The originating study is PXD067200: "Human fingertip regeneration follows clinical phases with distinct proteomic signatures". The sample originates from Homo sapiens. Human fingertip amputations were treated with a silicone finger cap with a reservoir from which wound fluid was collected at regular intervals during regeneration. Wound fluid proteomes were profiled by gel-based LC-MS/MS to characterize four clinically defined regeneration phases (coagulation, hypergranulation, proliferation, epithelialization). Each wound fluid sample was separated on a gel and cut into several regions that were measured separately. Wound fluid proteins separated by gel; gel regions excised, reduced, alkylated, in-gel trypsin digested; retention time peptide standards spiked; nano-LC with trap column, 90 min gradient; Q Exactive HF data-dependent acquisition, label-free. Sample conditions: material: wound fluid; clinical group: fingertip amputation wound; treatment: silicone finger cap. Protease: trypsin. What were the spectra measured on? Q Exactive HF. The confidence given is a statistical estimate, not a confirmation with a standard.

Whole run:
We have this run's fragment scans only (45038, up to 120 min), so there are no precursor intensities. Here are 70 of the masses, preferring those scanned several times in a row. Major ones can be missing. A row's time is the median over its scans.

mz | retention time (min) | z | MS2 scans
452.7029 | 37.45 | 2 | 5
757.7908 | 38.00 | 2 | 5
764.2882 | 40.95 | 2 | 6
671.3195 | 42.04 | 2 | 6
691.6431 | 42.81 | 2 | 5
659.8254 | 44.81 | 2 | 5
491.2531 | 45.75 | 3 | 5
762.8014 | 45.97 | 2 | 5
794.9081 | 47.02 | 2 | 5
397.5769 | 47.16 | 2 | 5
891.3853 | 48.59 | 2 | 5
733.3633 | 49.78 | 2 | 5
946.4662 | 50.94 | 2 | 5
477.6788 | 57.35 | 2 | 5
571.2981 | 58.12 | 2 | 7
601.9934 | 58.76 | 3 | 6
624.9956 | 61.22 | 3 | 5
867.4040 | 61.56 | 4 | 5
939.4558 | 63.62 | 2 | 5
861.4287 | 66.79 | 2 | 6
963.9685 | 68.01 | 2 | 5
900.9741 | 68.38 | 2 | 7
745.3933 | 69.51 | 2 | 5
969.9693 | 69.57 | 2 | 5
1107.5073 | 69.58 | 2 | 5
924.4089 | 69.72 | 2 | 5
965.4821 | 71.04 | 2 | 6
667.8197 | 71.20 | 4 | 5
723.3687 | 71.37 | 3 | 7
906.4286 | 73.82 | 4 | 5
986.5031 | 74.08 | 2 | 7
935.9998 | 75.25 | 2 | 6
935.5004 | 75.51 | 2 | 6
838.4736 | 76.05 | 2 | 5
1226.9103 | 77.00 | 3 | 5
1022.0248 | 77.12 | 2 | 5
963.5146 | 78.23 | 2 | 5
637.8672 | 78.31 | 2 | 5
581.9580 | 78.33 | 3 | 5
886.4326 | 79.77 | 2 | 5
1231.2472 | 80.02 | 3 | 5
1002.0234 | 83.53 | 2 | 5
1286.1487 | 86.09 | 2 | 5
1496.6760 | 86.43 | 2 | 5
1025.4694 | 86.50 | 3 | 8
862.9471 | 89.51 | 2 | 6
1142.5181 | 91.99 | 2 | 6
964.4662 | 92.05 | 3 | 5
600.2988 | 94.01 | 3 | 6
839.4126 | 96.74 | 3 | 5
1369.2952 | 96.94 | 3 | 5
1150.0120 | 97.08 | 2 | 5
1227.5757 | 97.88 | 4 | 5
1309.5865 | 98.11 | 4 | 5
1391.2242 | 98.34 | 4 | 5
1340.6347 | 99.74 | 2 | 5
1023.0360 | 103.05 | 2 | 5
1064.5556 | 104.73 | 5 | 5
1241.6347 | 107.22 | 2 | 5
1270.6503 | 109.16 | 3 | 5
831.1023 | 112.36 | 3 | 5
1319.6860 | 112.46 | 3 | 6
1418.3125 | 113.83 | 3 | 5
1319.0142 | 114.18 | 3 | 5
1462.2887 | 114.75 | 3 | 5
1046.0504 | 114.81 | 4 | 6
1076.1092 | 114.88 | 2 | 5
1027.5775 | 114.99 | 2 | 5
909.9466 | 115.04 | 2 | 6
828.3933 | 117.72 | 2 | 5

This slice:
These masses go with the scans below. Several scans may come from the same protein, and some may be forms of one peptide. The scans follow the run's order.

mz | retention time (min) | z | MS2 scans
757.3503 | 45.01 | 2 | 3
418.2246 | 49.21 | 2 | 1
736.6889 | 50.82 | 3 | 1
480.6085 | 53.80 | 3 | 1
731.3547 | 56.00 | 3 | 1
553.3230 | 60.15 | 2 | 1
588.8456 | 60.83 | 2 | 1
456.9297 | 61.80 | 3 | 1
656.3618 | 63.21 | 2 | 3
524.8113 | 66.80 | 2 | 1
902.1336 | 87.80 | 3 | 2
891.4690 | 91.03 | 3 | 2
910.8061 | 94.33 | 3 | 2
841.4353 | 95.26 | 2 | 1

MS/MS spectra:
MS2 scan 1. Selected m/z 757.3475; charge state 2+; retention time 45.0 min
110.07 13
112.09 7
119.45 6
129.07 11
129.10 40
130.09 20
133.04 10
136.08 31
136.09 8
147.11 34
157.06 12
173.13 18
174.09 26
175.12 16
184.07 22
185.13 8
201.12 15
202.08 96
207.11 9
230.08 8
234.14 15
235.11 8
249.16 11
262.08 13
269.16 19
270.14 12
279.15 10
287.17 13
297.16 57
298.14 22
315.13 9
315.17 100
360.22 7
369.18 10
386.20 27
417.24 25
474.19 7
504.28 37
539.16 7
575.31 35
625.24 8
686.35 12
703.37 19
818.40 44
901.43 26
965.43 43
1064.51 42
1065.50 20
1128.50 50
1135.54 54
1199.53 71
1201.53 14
Assignment: NSIAYM[+15.9949]DQASGNVK
ID confidence: highly likely
From: Collagen alpha-1(III) chain (COL3A1, P02461)
Peak annotations:
- y1+, 147.11
- y3+, 360.22
- y4+, 417.24
- y5+, 504.28
- y6+, 575.31
- y7+, 703.37
- y8+, 818.40
- y9+, 965.43
- y10+, 1128.50
- y11+, 1199.53
- b2+, 202.08
- b3+, 315.17
- b4+, 386.20
- y1-H2O+, 129.10
- y1-NH3+, 130.09
- y7-NH3+, 686.35
- b2-H2O+, 184.07
- b3-H2O+, 297.16
- b3-NH3+, 298.14
- b4-NH3+, 369.18
- a2+, 174.09
- a3+, 287.17
- internal SI-CO, 173.13
- internal IA, 185.13
- internal SI, 201.12
- internal AY-CO, 207.11
- internal AY, 235.11
- immonium Y, 136.08

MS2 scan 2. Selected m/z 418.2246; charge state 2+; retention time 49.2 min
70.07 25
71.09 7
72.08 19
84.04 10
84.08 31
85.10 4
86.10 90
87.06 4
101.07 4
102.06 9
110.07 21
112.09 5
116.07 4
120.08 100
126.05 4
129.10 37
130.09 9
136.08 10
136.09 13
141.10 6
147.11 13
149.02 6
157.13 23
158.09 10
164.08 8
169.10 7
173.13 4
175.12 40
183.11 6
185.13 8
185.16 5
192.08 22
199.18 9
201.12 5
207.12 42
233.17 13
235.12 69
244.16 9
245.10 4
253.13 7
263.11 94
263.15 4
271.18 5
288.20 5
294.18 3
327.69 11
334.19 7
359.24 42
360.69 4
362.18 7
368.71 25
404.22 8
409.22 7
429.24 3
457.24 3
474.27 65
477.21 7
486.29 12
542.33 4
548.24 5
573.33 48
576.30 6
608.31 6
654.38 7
Assignment: TLM[+15.9949]DALR
ID confidence: highly likely
From: Protein ABHD12B (ABHD12B, Q7Z5M8)
Peak annotations:
- y1+, 175.12
- y2+, 288.20
- y3+, 359.24
- y4+, 474.27
- b5+, 548.24
- y1-NH3+, 158.09
- y2-NH3+, 271.18
- y4-NH3+, 457.24
- prec-H2O++, 409.22
- immonium L/I, 86.10
- immonium R-NH3, 112.09

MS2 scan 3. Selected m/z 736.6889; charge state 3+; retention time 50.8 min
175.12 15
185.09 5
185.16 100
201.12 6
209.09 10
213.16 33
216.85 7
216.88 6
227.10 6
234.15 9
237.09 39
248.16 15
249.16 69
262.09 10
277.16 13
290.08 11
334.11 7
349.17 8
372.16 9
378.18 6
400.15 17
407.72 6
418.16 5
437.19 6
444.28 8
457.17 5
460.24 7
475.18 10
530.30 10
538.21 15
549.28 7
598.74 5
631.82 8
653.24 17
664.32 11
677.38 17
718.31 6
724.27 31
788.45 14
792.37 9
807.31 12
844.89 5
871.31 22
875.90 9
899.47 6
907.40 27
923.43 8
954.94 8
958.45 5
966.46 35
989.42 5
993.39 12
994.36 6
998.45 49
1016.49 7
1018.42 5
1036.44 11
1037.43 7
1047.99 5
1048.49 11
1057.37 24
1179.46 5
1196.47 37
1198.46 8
Assignment: IVSSAM[+15.9949]EPDREYHFGQAVR
ID confidence: almost certain
From: Complement factor H (CFH, P08603)
Peak annotations:
- y1+, 175.12
- y5+, 530.30
- y6+, 677.38
- y7++, 407.72
- y10++, 631.82
- y14++, 875.90
- y16++, 954.94
- y17++, 998.45
- y18++, 1047.99
- b2+, 213.16
- y17-CH4SO++, 966.46
- b16-H2O++, 923.43
- a2+, 185.16
- y18++ iso1, 1048.49

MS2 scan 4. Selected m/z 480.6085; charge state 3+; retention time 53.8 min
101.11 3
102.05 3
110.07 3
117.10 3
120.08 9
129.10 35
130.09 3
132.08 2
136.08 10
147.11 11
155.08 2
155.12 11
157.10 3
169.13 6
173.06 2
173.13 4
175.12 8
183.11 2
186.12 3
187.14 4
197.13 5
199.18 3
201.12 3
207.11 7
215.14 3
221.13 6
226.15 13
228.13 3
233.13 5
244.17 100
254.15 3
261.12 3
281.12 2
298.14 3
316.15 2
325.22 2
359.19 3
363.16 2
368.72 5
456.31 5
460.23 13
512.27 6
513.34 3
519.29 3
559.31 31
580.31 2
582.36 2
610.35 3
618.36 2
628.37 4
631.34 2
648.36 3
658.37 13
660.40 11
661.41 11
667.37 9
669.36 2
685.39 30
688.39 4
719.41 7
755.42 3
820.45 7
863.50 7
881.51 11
Assignment: KTLLGDGPVVTDPK
ID confidence: almost certain
From: Rho GDP-dissociation inhibitor 2 (ARHGDIB, P52566)
Peak annotations:
- y1+, 147.11
- y2+, 244.17
- y3+, 359.19
- y4+, 460.23
- y5+, 559.31
- y6+, 658.37
- y7+, 755.42
- b4+, 456.31
- b5+, 513.34
- b6+, 628.37
- b7+, 685.39
- b9+, 881.51
- y1-H2O+, 129.10
- y1-NH3+, 130.09
- y2-H2O+, 226.15
- b3-H2O+, 325.22
- b6-H2O+, 610.35
- b7-H2O+, 667.37
- b9-H2O+, 863.50
- a1+, 101.11
- internal GP, 155.08
- internal PV-CO, 169.13
- internal GD, 173.06
- internal VT-CO, 173.13
- internal VT-H2O, 183.11
- internal TL-CO, 187.14
- internal PV, 197.13
- internal VT, 201.12
- internal TL, 215.14
- internal GPV, 254.15
- internal VTD-H2O, 298.14
- internal VTD, 316.15
- internal PVVTD, 512.27

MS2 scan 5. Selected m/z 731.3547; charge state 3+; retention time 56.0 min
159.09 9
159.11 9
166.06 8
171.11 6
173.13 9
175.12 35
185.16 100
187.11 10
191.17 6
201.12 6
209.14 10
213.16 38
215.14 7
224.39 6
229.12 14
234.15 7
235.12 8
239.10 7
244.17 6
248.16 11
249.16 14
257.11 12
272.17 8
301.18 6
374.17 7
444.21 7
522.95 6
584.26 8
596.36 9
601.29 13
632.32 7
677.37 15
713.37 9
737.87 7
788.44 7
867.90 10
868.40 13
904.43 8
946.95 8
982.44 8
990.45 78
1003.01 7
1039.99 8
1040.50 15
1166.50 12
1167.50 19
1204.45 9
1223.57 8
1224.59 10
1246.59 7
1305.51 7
Against scan 3, the neutral mass is about 16.00 Da lighter. The peaks in common include scan 3's b2+, y1+ and y6+. Shifted by that mass, divided by the ion's charge: that scan's y14++ to 867.90, y16++ to 946.95, y17++ to 990.45, y18++ to 1039.99.
Assignment: IVSSAMEPDREYHFGQAVR
ID confidence: highly likely
From: Complement factor H (CFH, P08603)
Peak annotations:
- y1+, 175.12
- y6+, 677.37
- y12++, 737.87
- y14++, 867.90
- y16++, 946.95
- y17++, 990.45
- y18++, 1039.99
- b2+, 213.16
- a2+, 185.16
- internal VS-CO, 159.11
- internal AV, 171.11
- internal VS, 187.11
- y14++ iso1, 868.40
- y18++ iso1, 1040.50

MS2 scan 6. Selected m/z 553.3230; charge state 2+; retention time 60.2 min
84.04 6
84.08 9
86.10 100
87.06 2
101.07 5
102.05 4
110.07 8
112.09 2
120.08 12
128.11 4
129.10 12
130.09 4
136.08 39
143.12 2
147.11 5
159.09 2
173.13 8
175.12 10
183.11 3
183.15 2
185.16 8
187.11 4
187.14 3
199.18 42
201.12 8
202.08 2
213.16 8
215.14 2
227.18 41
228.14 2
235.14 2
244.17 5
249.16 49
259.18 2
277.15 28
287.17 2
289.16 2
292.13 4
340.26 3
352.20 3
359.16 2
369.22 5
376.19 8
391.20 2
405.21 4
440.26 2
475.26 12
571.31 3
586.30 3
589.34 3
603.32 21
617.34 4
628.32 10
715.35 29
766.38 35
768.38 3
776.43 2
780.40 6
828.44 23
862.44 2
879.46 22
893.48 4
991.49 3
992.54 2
Assignment: LLIYNVNTR
ID confidence: more likely than not
Peak annotations:
- y1+, 175.12
- y5+, 603.32
- y6+, 766.38
- y7+, 879.46
- y8+, 992.54
- b2+, 227.18
- b3+, 340.26
- y5-NH3+, 586.30
- y7-NH3+, 862.44
- a2+, 199.18
- internal IY-CO, 249.16
- internal IY, 277.15
- internal IYN, 391.20
- immonium L/I, 86.10
- immonium N, 87.06
- immonium R-NH3, 112.09
- immonium Y, 136.08

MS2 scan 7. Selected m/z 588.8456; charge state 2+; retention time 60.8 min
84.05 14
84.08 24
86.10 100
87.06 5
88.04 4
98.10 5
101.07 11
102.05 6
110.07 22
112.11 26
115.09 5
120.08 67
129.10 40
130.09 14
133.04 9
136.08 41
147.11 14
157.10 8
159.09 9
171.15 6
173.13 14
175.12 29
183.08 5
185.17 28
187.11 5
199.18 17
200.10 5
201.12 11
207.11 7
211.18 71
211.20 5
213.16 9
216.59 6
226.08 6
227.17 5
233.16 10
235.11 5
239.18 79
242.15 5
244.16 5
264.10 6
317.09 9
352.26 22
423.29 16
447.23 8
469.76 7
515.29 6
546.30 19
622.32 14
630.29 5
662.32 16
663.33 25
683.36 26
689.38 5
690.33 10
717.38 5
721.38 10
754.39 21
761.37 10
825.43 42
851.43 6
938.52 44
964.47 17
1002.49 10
Assignment: [+26.0157]-VLIAAHGNSLR
ID confidence: more likely than not
From: Phosphoglycerate mutase 1 (PGAM1, P18669) (or a close relative), if the peptide is right
Peak annotations:
- y1+, 175.12
- y5+, 546.30
- y6+, 683.36
- y7+, 754.39
- y8+, 825.43
- y9+, 938.52
- y9++, 469.76
- b2+, 239.18
- b3+, 352.26
- b4+, 423.29
- a1+, 98.10
- a2+, 211.18
- internal SL-CO, 173.13
- internal LI-CO, 199.18
- internal SL, 201.12
- internal LI, 227.17
- immonium L/I, 86.10
- immonium N, 87.06
- immonium H, 110.07

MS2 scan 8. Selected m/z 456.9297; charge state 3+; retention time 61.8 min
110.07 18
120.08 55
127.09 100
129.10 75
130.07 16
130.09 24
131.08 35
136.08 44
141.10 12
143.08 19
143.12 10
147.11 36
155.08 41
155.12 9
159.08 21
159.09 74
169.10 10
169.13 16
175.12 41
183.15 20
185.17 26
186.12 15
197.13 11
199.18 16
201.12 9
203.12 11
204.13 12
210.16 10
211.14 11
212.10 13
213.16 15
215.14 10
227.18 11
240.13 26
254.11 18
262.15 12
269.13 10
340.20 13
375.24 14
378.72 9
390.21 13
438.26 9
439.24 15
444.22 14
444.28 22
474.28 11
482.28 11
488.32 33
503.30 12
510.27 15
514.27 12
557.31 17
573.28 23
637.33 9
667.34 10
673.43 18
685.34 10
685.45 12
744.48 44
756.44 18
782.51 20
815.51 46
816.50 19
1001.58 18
Assignment: GPGGVWAAK[+57.0215]LISR
ID confidence: highly likely
From: Serum amyloid A-4 protein (SAA4, P35542)
Peak annotations:
- y1+, 175.12
- y2+, 262.15
- y3+, 375.24
- y4+, 488.32
- y5+, 673.43
- y6+, 744.48
- y7+, 815.51
- b2+, 155.08
- b3+, 212.10
- b4+, 269.13
- a2+, 127.09
- immonium W, 159.09

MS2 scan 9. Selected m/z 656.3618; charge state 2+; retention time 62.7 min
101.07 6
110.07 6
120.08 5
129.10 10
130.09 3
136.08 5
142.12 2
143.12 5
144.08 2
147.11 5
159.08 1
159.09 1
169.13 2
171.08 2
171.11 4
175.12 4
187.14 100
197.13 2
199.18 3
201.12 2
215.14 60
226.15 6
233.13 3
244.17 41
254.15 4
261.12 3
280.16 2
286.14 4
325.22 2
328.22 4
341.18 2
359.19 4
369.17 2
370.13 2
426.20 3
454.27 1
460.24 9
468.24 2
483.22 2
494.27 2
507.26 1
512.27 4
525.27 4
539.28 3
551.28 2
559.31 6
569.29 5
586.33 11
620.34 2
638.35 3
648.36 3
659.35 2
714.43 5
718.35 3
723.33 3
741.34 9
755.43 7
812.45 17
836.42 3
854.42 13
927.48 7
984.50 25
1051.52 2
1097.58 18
Against scan 4, this peptide measures about 128.09 Da lighter. Recurring here: that scan's y1+, y2+, y3+, y4+, y5+ and y7+. Shifted by that mass: that scan's b4+ to 328.22 (b3+ here).
Assignment: TLLGDGPVVTDPK
ID confidence: almost certain
From: Rho GDP-dissociation inhibitor 2 (ARHGDIB, P52566)
Peak annotations:
- y1+, 147.11
- y2+, 244.17
- y3+, 359.19
- y4+, 460.24
- y5+, 559.31
- y7+, 755.43
- y8+, 812.45
- y9+, 927.48
- y10+, 984.50
- y11+, 1097.58
- b2+, 215.14
- b3+, 328.22
- y1-H2O+, 129.10
- y1-NH3+, 130.09
- y2-H2O+, 226.15
- y3-H2O+, 341.18
- b2-H2O+, 197.13
- b6-H2O+, 539.28
- a2+, 187.14
- internal LG-CO, 143.12
- internal LG, 171.11
- internal VT, 201.12
- internal GPV, 254.15
- internal LGD, 286.14
- internal DGPV, 369.17
- internal PVVTD, 512.27

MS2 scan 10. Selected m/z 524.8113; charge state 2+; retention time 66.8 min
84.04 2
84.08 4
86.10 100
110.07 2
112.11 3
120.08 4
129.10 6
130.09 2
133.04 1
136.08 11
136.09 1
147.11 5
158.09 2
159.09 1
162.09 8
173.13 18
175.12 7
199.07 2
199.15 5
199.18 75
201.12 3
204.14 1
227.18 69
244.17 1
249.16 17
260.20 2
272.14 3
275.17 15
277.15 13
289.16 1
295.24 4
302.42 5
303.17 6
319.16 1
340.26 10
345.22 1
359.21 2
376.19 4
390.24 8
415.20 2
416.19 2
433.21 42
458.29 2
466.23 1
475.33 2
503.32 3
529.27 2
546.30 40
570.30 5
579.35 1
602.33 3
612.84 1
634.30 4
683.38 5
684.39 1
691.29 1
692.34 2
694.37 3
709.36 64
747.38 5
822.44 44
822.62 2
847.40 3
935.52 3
Assignment: ILLYRGADK
ID confidence: almost certain
From: SH3 and multiple ankyrin repeat domains protein 1 (SHANK1, Q9Y566)
Peak annotations:
- y1+, 147.11
- y5+, 546.30
- y6+, 709.36
- y7+, 822.44
- y8+, 935.52
- b2+, 227.18
- b3+, 340.26
- b4+, 503.32
- y1-H2O+, 129.10
- y1-NH3+, 130.09
- y5-NH3+, 529.27
- y6-NH3+, 692.34
- a2+, 199.18
- a4+, 475.33
- internal LY-CO, 249.16
- internal LY, 277.15
- internal LLY, 390.24
- immonium K-NH3, 84.08
- immonium L/I, 86.10
- immonium Y, 136.08

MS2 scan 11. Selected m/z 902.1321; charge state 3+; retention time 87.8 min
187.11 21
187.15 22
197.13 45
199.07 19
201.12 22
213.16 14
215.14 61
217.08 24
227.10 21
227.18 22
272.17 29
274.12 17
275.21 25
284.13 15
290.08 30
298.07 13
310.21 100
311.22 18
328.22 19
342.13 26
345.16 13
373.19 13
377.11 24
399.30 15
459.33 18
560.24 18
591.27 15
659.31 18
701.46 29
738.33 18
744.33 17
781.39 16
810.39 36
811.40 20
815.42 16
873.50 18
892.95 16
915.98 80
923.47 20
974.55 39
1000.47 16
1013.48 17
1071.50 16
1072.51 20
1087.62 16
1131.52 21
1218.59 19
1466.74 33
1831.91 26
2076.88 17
Assignment: LTLVC[+57.0215]ESAPGPITM[+31.9898]DLTGDLEALKK
ID confidence: less likely
From: Rho GDP-dissociation inhibitor 2 (ARHGDIB, P52566), if the peptide is right
Peak annotations:
- y2+, 275.21
- y4+, 459.33
- y6+, 701.46
- y8+, 873.50
- y9+, 974.55
- y10+, 1087.62
- y13+, 1466.74
- y17++, 915.98
- b2+, 215.14
- b3+, 328.22
- b17+, 1831.91
- b2-H2O+, 197.13
- b3-H2O+, 310.21
- a2+, 187.15
- internal ES-H2O, 199.07
- internal LV, 213.16
- internal ES, 217.08
- internal C[+57.0215]E, 290.08
- internal LVC[+57.0215], 373.19
- internal C[+57.0215]ES, 377.11

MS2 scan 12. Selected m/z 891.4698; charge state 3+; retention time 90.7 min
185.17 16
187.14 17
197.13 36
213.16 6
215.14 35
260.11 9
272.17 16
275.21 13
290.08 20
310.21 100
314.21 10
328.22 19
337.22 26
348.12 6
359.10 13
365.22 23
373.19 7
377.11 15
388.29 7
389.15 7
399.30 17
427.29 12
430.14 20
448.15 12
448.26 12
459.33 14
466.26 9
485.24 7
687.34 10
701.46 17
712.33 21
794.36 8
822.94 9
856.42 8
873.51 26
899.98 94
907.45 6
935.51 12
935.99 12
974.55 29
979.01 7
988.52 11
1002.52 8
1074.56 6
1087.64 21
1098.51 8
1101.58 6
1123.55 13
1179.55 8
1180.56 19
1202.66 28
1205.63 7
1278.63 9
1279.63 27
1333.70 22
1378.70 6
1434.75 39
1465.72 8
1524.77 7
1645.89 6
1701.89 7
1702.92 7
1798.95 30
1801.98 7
Assignment: LTLVC[+57.0215]ESAPGPITMDLTGDLEALKK
ID confidence: almost certain
From: Rho GDP-dissociation inhibitor 2 (ARHGDIB, P52566)
Peak annotations:
- y2+, 275.21
- y3+, 388.29
- y4+, 459.33
- y6+, 701.46
- y8+, 873.51
- y9+, 974.55
- y10+, 1087.64
- y11+, 1202.66
- y12+, 1333.70
- y13+, 1434.75
- y15++, 822.94
- y16+, 1701.89
- y17+, 1798.95
- y17++, 899.98
- y18++, 935.51
- y19++, 979.01
- y21++, 1123.55
- b2+, 215.14
- b3+, 328.22
- b4+, 427.29
- b2-H2O+, 197.13
- b3-H2O+, 310.21
- b8-H2O+, 856.42
- a2+, 187.14
- a4+, 399.30
- internal LV-CO, 185.17
- internal LV, 213.16
- internal VC[+57.0215], 260.11
- internal C[+57.0215]E, 290.08
- internal TLV, 314.21
- internal TMD, 348.12
- internal C[+57.0215]ES-H2O, 359.10
- internal PGPI, 365.22
- internal LVC[+57.0215], 373.19
- internal C[+57.0215]ES, 377.11
- internal VC[+57.0215]E, 389.15
- internal C[+57.0215]ESA, 448.15
- internal PGPIT, 466.26

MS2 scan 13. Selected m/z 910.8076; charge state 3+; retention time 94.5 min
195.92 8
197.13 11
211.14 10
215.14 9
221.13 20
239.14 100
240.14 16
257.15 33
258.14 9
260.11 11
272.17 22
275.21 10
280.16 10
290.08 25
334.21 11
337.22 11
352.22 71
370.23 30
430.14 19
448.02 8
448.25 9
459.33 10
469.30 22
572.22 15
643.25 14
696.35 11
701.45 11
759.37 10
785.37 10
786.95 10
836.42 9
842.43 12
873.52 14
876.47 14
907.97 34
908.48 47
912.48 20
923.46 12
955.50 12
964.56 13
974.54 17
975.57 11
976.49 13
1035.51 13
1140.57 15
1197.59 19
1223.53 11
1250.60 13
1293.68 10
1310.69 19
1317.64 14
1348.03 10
Assignment: [+42.0106]-LTLVC[+57.0215]ESAPGPITM[+15.9949]DLTGDLEALKK
ID confidence: less likely
Close rivals: [+42.0106]-LTLVC[+57.0215]ESAP[+15.9949]GPITMDLTGDLEALKK [less likely]
The site of the modification is ambiguous.
From: Rho GDP-dissociation inhibitor 2 (ARHGDIB, P52566), if the peptide is right
Peak annotations for the leading candidate:
- y2+, 275.21
- y4+, 459.33
- y6+, 701.45
- y8+, 873.52
- y9+, 974.54
- y17++, 907.97
- b2+, 257.15
- b3+, 370.23
- b4+, 469.30
- b2-H2O+, 239.14
- b3-H2O+, 352.22
- y17++ iso1, 908.48

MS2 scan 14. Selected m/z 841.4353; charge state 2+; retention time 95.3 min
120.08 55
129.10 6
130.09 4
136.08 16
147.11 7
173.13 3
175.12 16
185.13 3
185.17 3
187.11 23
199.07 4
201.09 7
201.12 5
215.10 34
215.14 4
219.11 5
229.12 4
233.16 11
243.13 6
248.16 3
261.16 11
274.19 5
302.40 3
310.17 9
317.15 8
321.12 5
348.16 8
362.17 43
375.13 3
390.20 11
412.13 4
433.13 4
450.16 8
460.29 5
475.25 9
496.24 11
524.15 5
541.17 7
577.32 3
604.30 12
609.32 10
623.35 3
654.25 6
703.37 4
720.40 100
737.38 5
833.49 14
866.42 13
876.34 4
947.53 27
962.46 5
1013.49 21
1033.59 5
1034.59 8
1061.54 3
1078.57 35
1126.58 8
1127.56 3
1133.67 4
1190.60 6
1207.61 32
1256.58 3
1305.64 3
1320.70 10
Assignment: DVFLEMNIPYSVVR
ID confidence: almost certain
From: Complement C5 (C5, P01031)
Peak annotations:
- y1+, 175.12
- y2+, 274.19
- y4+, 460.29
- y5+, 623.35
- y6+, 720.40
- y7+, 833.49
- y8+, 947.53
- y9+, 1078.57
- y10+, 1207.61
- y11+, 1320.70
- b2+, 215.10
- b3+, 362.17
- b4+, 475.25
- b5+, 604.30
- b8+, 962.46
- y9-NH3+, 1061.54
- y10-NH3+, 1190.60
- a2+, 187.11
- internal LE-CO, 215.14
- internal FL-CO, 233.16
- internal LE, 243.13
- internal FL, 261.16
- internal PYS, 348.16
- internal EMN, 375.13
- internal FLE, 390.20
- immonium F, 120.08
- immonium Y, 136.08

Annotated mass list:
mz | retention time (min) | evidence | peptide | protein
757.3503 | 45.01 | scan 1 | NSIAYM[+15.9949]DQASGNVK | COL3A1
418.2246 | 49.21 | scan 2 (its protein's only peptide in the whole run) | TLM[+15.9949]DALR | ABHD12B (rests on one peptide)
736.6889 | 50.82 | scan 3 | IVSSAM[+15.9949]EPDREYHFGQAVR | CFH
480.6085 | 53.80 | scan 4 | KTLLGDGPVVTDPK | ARHGDIB
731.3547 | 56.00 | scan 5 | IVSSAMEPDREYHFGQAVR | CFH
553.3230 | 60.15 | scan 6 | LLIYNVNTR (uncertain) | -
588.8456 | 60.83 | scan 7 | [+26.0157]-VLIAAHGNSLR (uncertain) | PGAM1 (or a close relative), if the peptide is right
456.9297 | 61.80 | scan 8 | GPGGVWAAK[+57.0215]LISR | SAA4
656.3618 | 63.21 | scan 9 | TLLGDGPVVTDPK | ARHGDIB
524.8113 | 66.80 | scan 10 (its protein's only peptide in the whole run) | ILLYRGADK | SHANK1 (rests on one peptide)
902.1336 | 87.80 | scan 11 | LTLVC[+57.0215]ESAPGPITM[+31.9898]DLTGDLEALKK (only a guess) | ARHGDIB, if the peptide is right
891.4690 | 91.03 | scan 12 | LTLVC[+57.0215]ESAPGPITMDLTGDLEALKK | ARHGDIB
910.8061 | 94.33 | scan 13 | [+42.0106]-LTLVC[+57.0215]ESAPGPITM[+15.9949]DLTGDLEALKK (only a guess) | ARHGDIB, if the peptide is right
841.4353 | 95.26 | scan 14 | DVFLEMNIPYSVVR | C5

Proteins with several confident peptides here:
- Scans 4, 9 and 12: 3 peptides of Rho GDP-dissociation inhibitor 2 (ARHGDIB, P52566). These scans cover residues 50-63 and 72-96 of its 201 residues. Scans 11 and 13 may belong here too.